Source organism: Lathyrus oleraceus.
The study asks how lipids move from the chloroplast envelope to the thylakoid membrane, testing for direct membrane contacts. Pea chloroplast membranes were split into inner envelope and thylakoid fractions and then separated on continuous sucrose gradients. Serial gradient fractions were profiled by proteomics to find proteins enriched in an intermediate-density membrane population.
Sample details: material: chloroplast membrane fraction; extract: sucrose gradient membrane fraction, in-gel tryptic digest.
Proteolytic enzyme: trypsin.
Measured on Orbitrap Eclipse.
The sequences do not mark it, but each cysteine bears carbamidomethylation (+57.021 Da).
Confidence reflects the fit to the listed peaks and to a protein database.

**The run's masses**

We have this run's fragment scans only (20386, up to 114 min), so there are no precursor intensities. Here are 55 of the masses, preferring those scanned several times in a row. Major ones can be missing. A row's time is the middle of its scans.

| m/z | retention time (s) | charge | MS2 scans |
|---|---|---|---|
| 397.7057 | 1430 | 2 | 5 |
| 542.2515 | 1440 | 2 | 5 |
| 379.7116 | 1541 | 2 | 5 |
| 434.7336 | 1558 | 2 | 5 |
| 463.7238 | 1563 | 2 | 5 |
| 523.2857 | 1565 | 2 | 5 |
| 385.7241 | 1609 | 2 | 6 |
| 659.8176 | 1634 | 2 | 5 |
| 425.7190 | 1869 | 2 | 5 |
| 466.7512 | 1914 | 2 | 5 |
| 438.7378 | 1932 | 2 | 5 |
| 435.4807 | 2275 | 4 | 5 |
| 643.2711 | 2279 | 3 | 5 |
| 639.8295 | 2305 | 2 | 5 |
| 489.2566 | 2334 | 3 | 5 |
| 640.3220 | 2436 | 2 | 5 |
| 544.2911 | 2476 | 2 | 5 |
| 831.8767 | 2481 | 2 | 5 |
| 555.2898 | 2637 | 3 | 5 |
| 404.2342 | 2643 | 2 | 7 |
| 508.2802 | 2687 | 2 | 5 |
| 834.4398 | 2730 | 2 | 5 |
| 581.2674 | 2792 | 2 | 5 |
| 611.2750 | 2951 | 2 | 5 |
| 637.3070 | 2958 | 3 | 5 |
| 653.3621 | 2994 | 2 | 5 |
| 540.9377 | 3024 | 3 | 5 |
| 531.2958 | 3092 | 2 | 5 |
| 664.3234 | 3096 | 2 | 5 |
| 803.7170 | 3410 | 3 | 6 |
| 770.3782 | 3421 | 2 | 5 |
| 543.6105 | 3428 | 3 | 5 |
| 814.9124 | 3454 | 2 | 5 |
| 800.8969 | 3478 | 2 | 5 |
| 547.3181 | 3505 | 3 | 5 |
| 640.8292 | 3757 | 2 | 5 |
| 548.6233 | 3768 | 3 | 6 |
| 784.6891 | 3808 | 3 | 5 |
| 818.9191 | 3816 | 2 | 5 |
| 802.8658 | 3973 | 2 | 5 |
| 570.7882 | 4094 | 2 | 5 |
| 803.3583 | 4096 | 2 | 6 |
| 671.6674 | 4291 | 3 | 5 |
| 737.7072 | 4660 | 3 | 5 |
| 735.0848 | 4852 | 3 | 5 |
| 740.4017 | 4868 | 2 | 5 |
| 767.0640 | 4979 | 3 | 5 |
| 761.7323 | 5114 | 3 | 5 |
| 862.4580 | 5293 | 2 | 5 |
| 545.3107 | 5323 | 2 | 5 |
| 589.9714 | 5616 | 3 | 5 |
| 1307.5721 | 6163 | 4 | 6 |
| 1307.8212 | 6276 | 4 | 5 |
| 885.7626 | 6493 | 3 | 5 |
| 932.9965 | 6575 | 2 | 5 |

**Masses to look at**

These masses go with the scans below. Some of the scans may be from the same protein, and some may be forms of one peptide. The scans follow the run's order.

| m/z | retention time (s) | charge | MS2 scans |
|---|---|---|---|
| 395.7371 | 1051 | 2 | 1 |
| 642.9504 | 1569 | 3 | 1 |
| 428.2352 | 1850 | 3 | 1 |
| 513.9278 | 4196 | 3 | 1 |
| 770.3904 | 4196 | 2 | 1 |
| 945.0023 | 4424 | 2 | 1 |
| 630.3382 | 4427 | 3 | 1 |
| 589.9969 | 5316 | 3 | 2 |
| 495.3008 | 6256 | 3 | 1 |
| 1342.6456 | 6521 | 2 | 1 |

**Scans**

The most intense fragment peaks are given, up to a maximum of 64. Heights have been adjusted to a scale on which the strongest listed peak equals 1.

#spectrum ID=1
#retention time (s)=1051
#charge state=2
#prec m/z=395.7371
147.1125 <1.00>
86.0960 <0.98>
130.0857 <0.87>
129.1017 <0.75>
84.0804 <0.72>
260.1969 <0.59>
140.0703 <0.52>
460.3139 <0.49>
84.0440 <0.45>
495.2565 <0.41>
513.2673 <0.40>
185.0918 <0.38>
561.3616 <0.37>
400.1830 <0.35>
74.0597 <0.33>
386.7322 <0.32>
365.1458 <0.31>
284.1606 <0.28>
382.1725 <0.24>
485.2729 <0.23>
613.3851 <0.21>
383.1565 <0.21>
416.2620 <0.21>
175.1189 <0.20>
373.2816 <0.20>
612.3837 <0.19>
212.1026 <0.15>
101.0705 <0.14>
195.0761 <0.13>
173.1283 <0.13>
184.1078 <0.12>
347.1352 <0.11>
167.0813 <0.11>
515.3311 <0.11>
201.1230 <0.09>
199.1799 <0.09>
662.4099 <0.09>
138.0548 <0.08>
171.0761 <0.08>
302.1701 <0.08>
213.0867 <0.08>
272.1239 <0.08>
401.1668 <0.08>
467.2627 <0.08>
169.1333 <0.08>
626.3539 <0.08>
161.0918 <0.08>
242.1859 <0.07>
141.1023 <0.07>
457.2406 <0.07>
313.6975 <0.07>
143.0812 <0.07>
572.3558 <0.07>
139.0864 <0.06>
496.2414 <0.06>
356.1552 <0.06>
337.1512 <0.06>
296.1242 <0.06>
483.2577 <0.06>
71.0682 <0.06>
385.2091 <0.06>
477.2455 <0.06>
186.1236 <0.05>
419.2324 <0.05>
Rank 1: QTTSLIK
P(correct): 99%
Not ruled out: -
Assignments: 147.11 y1, 260.20 y2, 373.28 y3, 460.31 y4, 561.36 y5, 662.41 y6, 129.10 y1-H2O, 130.09 y1-NH3, 242.19 y2-H2O, 212.10 b2-H2O, 213.09 b2-NH3, 400.18 b4-H2O, 401.17 b4-NH3, 513.27 b5-H2O, 626.35 b6-H2O, 101.07 a1, 386.73 precursor-H2O^2, 173.13 internal SL-CO, 201.12 internal SL, 284.16 internal TSL-H2O, 302.17 internal TSL, 74.06 T immonium, 84.04 Q-NH3 immonium, 84.08 K-NH3 immonium, 86.10 L/I immonium

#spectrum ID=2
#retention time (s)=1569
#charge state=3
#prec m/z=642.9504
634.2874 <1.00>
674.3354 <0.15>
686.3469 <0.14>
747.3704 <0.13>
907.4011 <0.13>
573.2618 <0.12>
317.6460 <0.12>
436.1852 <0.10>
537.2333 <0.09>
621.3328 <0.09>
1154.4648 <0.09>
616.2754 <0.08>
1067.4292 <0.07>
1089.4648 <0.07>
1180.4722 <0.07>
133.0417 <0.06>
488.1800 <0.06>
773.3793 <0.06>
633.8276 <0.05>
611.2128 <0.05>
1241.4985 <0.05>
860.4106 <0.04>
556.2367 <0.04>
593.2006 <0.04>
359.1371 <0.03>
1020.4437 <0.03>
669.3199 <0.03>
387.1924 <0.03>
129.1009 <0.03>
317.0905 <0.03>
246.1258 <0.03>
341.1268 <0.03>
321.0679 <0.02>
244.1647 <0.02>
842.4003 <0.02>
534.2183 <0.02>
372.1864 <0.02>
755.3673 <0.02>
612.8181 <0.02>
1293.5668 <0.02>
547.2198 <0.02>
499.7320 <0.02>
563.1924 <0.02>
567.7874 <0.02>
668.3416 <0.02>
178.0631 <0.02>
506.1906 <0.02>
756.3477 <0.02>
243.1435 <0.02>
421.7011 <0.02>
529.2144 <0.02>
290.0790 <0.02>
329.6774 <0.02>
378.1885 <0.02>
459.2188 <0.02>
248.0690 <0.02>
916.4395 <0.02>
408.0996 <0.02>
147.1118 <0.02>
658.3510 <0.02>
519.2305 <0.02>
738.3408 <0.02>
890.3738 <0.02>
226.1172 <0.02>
Rank 1: NKESNISSCCIPTCEK
P(correct): 99%
Not ruled out: -
Assignments: 147.11 y1, 436.19 y3, 537.23 y4, 634.29 y5, 317.65 y5^2, 747.37 y6, 907.40 y7, 1067.43 y8, 534.22 y8^2, 1154.46 y9, 1241.50 y10, 243.14 b2, 372.19 b3, 459.22 b4, 573.26 b5, 686.35 b6, 773.38 b7, 387.19 b7^2, 860.41 b8, 1020.44 b9, 1180.47 b10, 1293.57 b11, 129.10 y1-H2O, 616.28 y5-H2O, 890.37 y7-NH3, 226.12 b2-NH3, 556.24 b5-NH3, 668.34 b6-H2O, 669.32 b6-NH3, 755.37 b7-H2O, 756.35 b7-NH3, 378.19 b7-H2O^2, 842.40 b8-H2O, 421.70 b8-H2O^2, 658.35 a6, 248.07 internal SC, 290.08 internal CE, 321.07 internal CC, 341.13 internal PTC-H2O, 359.14 internal PTC, 408.10 internal SCC, 488.18 internal PTCE, 133.04 C(cam) immonium

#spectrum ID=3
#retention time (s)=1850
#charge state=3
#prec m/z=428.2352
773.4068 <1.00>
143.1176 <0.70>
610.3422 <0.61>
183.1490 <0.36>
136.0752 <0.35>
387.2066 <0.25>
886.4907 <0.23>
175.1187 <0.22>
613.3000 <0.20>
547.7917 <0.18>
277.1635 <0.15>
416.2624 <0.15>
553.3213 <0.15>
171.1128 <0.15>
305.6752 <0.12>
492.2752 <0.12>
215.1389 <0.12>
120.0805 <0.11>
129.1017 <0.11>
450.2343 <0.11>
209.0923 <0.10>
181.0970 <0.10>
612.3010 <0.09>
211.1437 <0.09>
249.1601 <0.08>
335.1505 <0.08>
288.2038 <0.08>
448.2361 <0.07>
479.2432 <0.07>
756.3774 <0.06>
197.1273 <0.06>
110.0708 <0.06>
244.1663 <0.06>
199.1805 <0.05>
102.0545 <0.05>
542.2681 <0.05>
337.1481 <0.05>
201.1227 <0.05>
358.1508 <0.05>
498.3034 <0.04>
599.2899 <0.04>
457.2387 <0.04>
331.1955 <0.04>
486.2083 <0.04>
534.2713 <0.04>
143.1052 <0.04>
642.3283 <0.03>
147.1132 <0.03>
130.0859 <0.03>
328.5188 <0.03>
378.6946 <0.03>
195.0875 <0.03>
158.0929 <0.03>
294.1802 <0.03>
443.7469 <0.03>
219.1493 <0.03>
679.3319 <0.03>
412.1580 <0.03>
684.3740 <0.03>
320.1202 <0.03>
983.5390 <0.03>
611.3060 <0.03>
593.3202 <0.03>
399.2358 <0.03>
Rank 1: AVEPIYGHQIR
P(correct): 99%
Not ruled out: -
Assignments: 175.12 y1, 288.20 y2, 416.26 y3, 553.32 y4, 277.16 y4^2, 610.34 y5, 305.68 y5^2, 773.41 y6, 387.21 y6^2, 886.49 y7, 443.75 y7^2, 983.54 y8, 492.28 y8^2, 328.52 y8^3, 171.11 b2, 158.09 y1-NH3, 399.24 y3-NH3, 593.32 y5-NH3, 756.38 y6-NH3, 378.69 y6-NH3^2, 547.79 y9-H2O^2, 143.12 a2, 183.15 internal PI-CO, 195.09 internal GH, 211.14 internal PI, 358.15 internal YGH, 486.21 internal YGHQ, 102.05 E immonium, 110.07 H immonium, 136.08 Y immonium

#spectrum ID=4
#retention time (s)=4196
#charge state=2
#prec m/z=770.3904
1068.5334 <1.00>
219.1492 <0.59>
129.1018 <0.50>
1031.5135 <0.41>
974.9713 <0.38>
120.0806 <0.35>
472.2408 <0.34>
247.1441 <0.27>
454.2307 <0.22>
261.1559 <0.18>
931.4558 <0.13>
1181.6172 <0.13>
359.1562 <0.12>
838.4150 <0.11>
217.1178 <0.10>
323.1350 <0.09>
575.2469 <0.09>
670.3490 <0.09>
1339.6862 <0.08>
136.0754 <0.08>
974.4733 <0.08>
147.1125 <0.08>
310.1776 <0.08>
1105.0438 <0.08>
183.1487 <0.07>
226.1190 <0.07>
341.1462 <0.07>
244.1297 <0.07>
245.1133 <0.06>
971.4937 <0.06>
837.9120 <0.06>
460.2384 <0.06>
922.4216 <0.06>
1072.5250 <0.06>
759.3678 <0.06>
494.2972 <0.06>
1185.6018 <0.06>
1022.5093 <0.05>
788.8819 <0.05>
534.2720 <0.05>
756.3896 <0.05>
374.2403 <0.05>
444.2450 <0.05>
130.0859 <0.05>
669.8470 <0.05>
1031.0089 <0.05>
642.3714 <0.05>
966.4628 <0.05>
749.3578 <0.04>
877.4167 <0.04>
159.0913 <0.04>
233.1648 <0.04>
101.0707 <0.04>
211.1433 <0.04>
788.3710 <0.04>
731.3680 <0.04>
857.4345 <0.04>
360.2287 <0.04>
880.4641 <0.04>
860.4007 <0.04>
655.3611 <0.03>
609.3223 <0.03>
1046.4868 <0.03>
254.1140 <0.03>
Rank 1: DDKLPNTFDLAYK
P(correct): 99%
Not ruled out: -
Assignments: 147.11 y1, 310.18 y2, 494.30 y4, 609.32 y5, 756.39 y6, 857.43 y7, 971.49 y8, 1068.53 y9, 1181.62 y10, 655.36 y11^2, 359.16 b3, 472.24 b4, 931.46 b8, 1046.49 b9, 129.10 y1-H2O, 130.09 y1-NH3, 341.15 b3-H2O, 454.23 b4-H2O, 444.25 a4, 575.25 internal PNTFD, 120.08 F immonium, 136.08 Y immonium
Apparently also in the isolation window: VFLSWVRPTTQDQNTCINK (3+, m/z 769.72): 247.14 b2, 261.16 y2, 360.23 b3, 374.24 y3, 534.27 y4, 749.36 y6, 877.42 y7

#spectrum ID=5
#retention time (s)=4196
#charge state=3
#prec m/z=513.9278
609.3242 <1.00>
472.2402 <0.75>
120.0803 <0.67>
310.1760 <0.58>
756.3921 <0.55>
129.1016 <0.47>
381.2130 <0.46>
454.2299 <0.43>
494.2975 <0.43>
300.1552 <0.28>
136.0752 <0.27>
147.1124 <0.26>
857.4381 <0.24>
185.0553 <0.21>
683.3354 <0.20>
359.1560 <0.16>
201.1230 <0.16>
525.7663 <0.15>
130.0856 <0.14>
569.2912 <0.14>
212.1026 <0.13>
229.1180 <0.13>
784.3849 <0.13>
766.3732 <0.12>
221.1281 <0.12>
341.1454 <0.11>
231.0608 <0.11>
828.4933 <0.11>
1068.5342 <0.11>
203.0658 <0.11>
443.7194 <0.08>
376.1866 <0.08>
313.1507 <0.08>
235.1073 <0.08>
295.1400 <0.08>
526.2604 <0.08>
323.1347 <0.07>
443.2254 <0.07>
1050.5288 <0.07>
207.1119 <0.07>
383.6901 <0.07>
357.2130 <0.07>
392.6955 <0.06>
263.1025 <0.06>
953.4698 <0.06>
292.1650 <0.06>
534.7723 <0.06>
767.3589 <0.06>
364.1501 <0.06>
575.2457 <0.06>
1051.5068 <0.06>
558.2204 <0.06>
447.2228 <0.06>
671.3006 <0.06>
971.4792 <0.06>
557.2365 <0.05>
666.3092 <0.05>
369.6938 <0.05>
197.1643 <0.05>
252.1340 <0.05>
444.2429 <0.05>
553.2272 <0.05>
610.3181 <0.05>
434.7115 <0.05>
The same neutral mass as scan 4, at another charge and at about the same time. The peaks in common include scan 4's y1, y2, y4, y5, y6, y7, y8 and y9.
Rank 1: DDKLPNTFDLAYK
P(correct): 99%
Not ruled out: -
Assignments: 147.11 y1, 310.18 y2, 381.21 y3, 494.30 y4, 609.32 y5, 756.39 y6, 857.44 y7, 971.48 y8, 1068.53 y9, 534.77 y9^2, 231.06 b2, 359.16 b3, 472.24 b4, 569.29 b5, 683.34 b6, 784.38 b7, 392.70 b7^2, 129.10 y1-H2O, 130.09 y1-NH3, 292.17 y2-H2O, 369.69 y6-H2O^2, 953.47 y8-H2O, 1050.53 y9-H2O, 1051.51 y9-NH3, 525.77 y9-H2O^2, 526.26 y9-NH3^2, 341.15 b3-H2O, 454.23 b4-H2O, 666.31 b6-NH3, 766.37 b7-H2O, 767.36 b7-NH3, 383.69 b7-H2O^2, 203.07 a2, 444.24 a4, 201.12 internal DL-CO, 207.11 internal AY-CO, 212.10 internal PN, 229.12 internal DL, 235.11 internal AY, 263.10 internal FD, 295.14 internal PNT-H2O, 300.16 internal DLA, 313.15 internal PNT, 357.21 internal DKL, 364.15 internal TFD, 376.19 internal FDL, 447.22 internal FDLA, 575.25 internal PNTFD, 120.08 F immonium, 136.08 Y immonium

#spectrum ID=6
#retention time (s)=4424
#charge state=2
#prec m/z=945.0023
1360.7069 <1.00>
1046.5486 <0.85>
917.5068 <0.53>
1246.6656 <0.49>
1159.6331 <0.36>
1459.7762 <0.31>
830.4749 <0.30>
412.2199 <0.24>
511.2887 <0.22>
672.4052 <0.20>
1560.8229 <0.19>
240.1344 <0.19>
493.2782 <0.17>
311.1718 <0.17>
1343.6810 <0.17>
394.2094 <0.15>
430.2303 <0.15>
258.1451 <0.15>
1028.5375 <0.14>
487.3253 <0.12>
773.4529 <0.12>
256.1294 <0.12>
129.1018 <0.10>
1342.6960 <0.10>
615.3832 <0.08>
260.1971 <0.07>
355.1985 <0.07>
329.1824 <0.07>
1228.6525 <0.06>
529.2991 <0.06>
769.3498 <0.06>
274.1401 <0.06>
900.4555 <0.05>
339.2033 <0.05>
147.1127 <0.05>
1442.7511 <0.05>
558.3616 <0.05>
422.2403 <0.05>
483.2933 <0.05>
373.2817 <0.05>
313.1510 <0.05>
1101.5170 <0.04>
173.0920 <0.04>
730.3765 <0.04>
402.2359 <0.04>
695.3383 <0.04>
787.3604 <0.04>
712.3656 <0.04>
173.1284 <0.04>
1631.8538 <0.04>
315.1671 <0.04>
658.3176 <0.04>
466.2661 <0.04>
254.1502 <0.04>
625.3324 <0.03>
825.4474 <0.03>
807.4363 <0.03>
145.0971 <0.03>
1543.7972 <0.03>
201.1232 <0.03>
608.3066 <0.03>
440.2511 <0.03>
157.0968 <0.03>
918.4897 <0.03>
Rank 1: GVTATVNSIESGTGGANLLK
P(correct): 99%
Not ruled out: -
Assignments: 147.11 y1, 260.20 y2, 373.28 y3, 487.33 y4, 558.36 y5, 615.38 y6, 672.41 y7, 773.45 y8, 830.47 y9, 917.51 y10, 1046.55 y11, 1159.63 y12, 1246.67 y13, 1360.71 y14, 1459.78 y15, 1560.82 y16, 1631.85 y17, 157.10 b2, 258.15 b3, 329.18 b4, 430.23 b5, 529.30 b6, 730.38 b8, 1028.54 y11-H2O, 1228.65 y13-H2O, 1342.70 y14-H2O, 1343.68 y14-NH3, 1442.75 y15-NH3, 1543.80 y16-NH3, 807.44 y17-H2O^2, 240.13 b3-H2O, 311.17 b4-H2O, 412.22 b5-H2O, 511.29 b6-H2O, 625.33 b7-H2O, 712.37 b8-H2O, 825.45 b9-H2O, 129.10 a2, 402.24 a5, 145.10 internal TA-CO, 173.09 internal TA, 173.13 internal VT-CO, 201.12 internal VT, 256.13 internal TAT-H2O, 274.14 internal TAT, 315.17 internal TVN

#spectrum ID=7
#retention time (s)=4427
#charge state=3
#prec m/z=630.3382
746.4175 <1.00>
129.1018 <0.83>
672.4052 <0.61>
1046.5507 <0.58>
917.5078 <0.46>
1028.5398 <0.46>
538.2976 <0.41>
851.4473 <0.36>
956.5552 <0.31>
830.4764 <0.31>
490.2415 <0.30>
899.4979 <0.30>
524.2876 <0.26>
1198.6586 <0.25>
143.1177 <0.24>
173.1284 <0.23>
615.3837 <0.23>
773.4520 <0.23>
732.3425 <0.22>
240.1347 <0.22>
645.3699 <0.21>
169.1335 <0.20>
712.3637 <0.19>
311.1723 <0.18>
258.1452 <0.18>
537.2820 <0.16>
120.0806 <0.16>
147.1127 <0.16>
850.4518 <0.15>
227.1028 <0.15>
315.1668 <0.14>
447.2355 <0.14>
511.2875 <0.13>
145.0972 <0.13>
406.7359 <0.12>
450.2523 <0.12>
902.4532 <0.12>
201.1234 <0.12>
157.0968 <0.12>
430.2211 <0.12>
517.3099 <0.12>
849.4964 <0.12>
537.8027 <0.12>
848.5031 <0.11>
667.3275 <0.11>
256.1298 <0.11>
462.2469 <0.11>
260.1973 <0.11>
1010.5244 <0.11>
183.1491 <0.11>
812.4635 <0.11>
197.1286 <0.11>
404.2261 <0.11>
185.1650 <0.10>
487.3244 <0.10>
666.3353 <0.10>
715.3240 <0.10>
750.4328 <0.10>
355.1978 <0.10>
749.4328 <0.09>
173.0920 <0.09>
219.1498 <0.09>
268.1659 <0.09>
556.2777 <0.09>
Same neutral mass as scan 6, in a different charge state and at about the same time. Shared peaks include that scan's y2, y4, y6, y7, y8, y9, y10 and y11.
Rank 1: GVTATVNSIESGTGGANLLK
P(correct): 99%
Not ruled out: -
Assignments: 147.11 y1, 260.20 y2, 487.32 y4, 615.38 y6, 672.41 y7, 773.45 y8, 830.48 y9, 917.51 y10, 1046.55 y11, 157.10 b2, 258.15 b3, 812.46 y9-H2O, 406.74 y9-H2O^2, 899.50 y10-H2O, 450.25 y10-H2O^2, 1028.54 y11-H2O, 240.13 b3-H2O, 311.17 b4-H2O, 511.29 b6-H2O, 712.36 b8-H2O, 129.10 a2, 145.10 internal TA-CO, 173.09 internal TA, 173.13 internal VT-CO, 201.12 internal VT, 315.17 internal TVN

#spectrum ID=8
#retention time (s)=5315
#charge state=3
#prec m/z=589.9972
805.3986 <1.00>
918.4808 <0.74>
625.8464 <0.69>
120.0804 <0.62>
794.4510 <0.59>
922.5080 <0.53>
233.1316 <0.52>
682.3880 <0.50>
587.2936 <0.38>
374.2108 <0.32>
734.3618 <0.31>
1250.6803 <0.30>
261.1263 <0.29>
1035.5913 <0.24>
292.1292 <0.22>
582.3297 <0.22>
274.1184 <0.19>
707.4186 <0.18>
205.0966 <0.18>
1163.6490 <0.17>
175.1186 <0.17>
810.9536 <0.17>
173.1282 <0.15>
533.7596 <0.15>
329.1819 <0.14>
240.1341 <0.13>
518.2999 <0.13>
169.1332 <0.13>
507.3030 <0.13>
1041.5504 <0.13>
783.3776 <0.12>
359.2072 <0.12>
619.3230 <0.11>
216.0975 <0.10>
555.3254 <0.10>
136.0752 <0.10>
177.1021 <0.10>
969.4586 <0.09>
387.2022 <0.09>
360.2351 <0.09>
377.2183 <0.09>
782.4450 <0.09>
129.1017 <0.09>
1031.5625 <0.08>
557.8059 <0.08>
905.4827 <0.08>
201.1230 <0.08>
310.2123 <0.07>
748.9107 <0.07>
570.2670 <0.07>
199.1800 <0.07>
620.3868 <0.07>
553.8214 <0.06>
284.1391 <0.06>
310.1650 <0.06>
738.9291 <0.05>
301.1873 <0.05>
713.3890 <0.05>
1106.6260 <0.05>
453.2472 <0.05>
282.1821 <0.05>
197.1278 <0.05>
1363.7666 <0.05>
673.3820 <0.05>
Rank 1: FGSIISGALQSSLFGKR
P(correct): 99%
Not ruled out: -
Assignments: 175.12 y1, 360.24 y3, 507.30 y4, 620.39 y5, 707.42 y6, 794.45 y7, 922.51 y8, 1035.59 y9, 1106.63 y10, 553.82 y10^2, 1163.65 y11, 582.33 y11^2, 1250.68 y12, 625.85 y12^2, 1363.77 y13, 682.39 y13^2, 738.93 y14^2, 782.45 y15^2, 810.95 y16^2, 205.10 b2, 292.13 b3, 518.30 b5, 905.48 y8-NH3, 453.25 y8-NH3^2, 673.38 y13-H2O^2, 274.12 b3-H2O, 387.20 b4-H2O, 177.10 a2, 173.13 internal SI-CO, 201.12 internal SI, 216.10 internal QS, 329.18 internal LQS, 120.08 F immonium
Apparently also in the isolation window: M[Oxidation]LIAFPWER (2+, m/z 589.81): 261.13 b2, 374.21 b3, 587.29 y4, 734.36 y5, 805.40 y6, 918.48 y7, 1031.56 y8

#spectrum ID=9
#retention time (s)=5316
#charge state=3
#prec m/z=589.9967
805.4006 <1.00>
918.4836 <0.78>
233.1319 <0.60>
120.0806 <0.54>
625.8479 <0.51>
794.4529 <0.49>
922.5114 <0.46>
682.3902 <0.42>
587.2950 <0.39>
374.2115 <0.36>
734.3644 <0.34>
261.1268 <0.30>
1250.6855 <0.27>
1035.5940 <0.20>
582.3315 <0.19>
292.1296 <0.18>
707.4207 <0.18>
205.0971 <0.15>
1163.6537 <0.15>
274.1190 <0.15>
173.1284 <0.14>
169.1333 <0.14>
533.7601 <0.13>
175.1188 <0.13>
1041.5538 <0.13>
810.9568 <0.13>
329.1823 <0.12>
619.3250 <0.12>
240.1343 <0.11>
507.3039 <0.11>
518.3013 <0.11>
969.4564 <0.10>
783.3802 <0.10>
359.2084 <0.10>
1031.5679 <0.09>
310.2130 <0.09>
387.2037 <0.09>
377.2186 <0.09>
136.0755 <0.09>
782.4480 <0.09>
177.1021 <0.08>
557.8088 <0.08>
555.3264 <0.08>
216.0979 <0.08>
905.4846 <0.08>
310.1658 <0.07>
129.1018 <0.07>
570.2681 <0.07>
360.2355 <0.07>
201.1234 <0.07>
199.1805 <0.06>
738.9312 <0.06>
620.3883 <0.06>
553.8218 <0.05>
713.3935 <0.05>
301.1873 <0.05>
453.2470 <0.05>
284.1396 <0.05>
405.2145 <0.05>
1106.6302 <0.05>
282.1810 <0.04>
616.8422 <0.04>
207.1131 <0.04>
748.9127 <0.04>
Same precursor as scan 8 and at about the same time. The peaks in common include scan 8's y11, y11^2, y12, y12^2, y13^2, y14^2, y15^2 and y16^2.
Rank 1: FGSIISGALQSSLFGKR
P(correct): 99%
Not ruled out: -
Assignments: 175.12 y1, 360.24 y3, 507.30 y4, 620.39 y5, 707.42 y6, 794.45 y7, 922.51 y8, 1035.59 y9, 1106.63 y10, 553.82 y10^2, 1163.65 y11, 582.33 y11^2, 1250.69 y12, 625.85 y12^2, 682.39 y13^2, 738.93 y14^2, 782.45 y15^2, 810.96 y16^2, 205.10 b2, 292.13 b3, 405.21 b4, 518.30 b5, 905.48 y8-NH3, 453.25 y8-NH3^2, 616.84 y12-H2O^2, 274.12 b3-H2O, 387.20 b4-H2O, 177.10 a2, 377.22 a4, 173.13 internal SI-CO, 201.12 internal SI, 216.10 internal QS, 329.18 internal LQS, 120.08 F immonium
Apparently also in the isolation window: M[Oxidation]LIAFPWER (2+, m/z 589.81): 261.13 b2, 374.21 b3, 587.30 y4, 734.36 y5, 805.40 y6, 918.48 y7, 1031.57 y8

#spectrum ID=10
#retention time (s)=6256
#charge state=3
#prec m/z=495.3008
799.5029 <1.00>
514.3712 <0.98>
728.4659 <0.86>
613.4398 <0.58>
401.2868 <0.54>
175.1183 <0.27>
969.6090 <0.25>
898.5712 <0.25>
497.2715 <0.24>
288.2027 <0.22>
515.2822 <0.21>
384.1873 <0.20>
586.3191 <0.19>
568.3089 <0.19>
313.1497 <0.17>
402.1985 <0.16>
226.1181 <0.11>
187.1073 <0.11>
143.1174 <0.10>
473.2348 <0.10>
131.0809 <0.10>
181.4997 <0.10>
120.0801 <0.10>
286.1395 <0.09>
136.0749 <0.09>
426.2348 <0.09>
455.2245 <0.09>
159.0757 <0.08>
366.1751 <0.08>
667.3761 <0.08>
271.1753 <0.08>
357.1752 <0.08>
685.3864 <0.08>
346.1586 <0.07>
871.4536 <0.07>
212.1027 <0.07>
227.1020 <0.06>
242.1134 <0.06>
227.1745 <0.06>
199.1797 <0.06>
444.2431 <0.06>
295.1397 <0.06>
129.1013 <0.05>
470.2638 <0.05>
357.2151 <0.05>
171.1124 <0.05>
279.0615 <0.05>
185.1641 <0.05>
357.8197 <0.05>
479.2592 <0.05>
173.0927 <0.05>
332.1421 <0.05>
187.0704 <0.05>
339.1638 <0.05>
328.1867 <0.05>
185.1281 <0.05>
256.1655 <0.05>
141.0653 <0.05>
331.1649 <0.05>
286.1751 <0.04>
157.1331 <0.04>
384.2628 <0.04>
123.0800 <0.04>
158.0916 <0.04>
Rank 1: ASATAIAVADVLLLR
P(correct): 99%
Not ruled out: -
Assignments: 175.12 y1, 288.20 y2, 401.29 y3, 514.37 y4, 613.44 y5, 728.47 y6, 799.50 y7, 898.57 y8, 969.61 y9, 159.08 b2, 331.16 b4, 402.20 b5, 515.28 b6, 586.32 b7, 685.39 b8, 871.45 b10, 158.09 y1-NH3, 271.18 y2-NH3, 384.26 y3-NH3, 141.07 b2-H2O, 212.10 b3-H2O, 313.15 b4-H2O, 384.19 b5-H2O, 497.27 b6-H2O, 568.31 b7-H2O, 667.38 b8-H2O, 131.08 a2, 143.12 internal AV-CO, 157.13 internal AI-CO, 171.11 internal AV, 173.09 internal AT, 185.13 internal AI, 187.07 internal AD, 199.18 internal LL-CO, 227.17 internal LL, 256.17 internal AIA, 286.14 internal VAD, 286.18 internal TAI, 328.19 internal DVL, 357.18 internal AVAD, 357.22 internal ATAI

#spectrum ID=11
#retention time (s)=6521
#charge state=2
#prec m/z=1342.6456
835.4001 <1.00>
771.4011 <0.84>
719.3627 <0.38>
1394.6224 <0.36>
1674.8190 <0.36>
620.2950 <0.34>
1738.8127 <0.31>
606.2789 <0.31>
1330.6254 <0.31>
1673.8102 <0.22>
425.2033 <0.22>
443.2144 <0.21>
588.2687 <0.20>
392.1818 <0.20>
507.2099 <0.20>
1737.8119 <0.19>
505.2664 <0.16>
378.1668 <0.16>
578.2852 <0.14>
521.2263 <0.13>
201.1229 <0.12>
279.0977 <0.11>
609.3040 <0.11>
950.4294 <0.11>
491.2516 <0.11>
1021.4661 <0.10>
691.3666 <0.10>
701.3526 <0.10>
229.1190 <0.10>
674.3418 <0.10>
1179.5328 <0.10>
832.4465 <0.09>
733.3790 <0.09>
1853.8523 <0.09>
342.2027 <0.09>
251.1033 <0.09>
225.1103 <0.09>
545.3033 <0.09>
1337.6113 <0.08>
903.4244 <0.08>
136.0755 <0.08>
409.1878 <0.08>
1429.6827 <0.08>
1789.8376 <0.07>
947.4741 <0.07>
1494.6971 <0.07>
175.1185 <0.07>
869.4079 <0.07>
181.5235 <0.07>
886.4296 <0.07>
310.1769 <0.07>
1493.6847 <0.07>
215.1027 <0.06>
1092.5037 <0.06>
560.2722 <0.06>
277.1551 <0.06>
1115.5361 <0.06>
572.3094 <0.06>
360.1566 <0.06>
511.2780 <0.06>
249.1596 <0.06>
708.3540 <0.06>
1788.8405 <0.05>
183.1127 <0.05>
Rank 1: EVVDYLIDPFVGGTSAADPESLSM[Oxidation]R
P(correct): 99%
Not ruled out: -
Assignments: 175.12 y1, 409.19 y3, 609.30 y5, 835.40 y7, 950.43 y8, 1021.47 y9, 1092.50 y10, 1179.53 y11, 1337.61 y13, 1394.62 y14, 1493.68 y15, 1737.81 y17, 869.41 y17^2, 229.12 b2, 443.21 b4, 606.28 b5, 719.36 b6, 832.45 b7, 947.47 b8, 545.30 y5-CH4SO, 771.40 y7-CH4SO, 886.43 y8-CH4SO, 1115.54 y11-CH4SO, 1330.63 y14-CH4SO, 1673.81 y17-CH4SO, 1788.84 y18-CH4SO, 310.18 b3-H2O, 425.20 b4-H2O, 588.27 b5-H2O, 701.35 b6-H2O, 201.12 a2, 578.29 a5, 691.37 a6, 215.10 internal VD, 249.16 internal YL-CO, 251.10 internal DY-CO, 277.16 internal YL, 279.10 internal DY, 342.20 internal LID, 360.16 internal DPF, 378.17 internal VDY, 392.18 internal DYL, 491.25 internal VDYL, 505.27 internal DYLI, 136.08 Y immonium, 1494.70 y15+i, 1674.82 y17-CH4SO+i, 1738.81 y17+i, 1789.84 y18-CH4SO+i

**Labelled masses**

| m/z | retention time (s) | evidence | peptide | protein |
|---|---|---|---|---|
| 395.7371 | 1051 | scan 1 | QTTSLIK | Cadmium/zinc-transporting ATPase hma1 (A0A9D4XBI5) |
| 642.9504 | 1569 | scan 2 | NKESNISSCCIPTCEK | Cadmium/zinc-transporting ATPase hma1 (A0A9D4XBI5) |
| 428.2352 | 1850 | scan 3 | AVEPIYGHQIR | Cadmium/zinc-transporting ATPase hma1 (A0A9D4XBI5) |
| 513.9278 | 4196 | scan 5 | DDKLPNTFDLAYK | Cadmium/zinc-transporting ATPase hma1 (A0A9D4XBI5) |
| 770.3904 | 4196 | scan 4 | DDKLPNTFDLAYK | Cadmium/zinc-transporting ATPase hma1 (A0A9D4XBI5) |
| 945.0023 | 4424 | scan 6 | GVTATVNSIESGTGGANLLK | Cadmium/zinc-transporting ATPase hma1 (A0A9D4XBI5) |
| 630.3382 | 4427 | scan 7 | GVTATVNSIESGTGGANLLK | Cadmium/zinc-transporting ATPase hma1 (A0A9D4XBI5) |
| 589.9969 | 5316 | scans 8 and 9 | FGSIISGALQSSLFGKR | Protoporphyrinogen oxidase (A0A9D4Y5T2) |
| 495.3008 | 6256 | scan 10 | ASATAIAVADVLLLR | Cadmium/zinc-transporting ATPase hma1 (A0A9D4XBI5) |
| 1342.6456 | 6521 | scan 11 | EVVDYLIDPFVGGTSAADPESLSM[Oxidation]R | Protoporphyrinogen oxidase (A0A9D4Y5T2) |

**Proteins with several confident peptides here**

- Scans 1, 2, 3, 4, 5, 6, 7 and 10: 6 peptides of Cadmium/zinc-transporting ATPase hma1 (KIW84_042571, A0A9D4XBI5). These scans cover residues 249-261, 468-494, 539-558, 705-719 and 734-740 of its 827 residues.
- Scans 8, 9 and 11: 2 peptides of Protoporphyrinogen oxidase (KIW84_035326, A0A9D4Y5T2). These scans cover residues 167-191 and 204-220 of its 502 residues.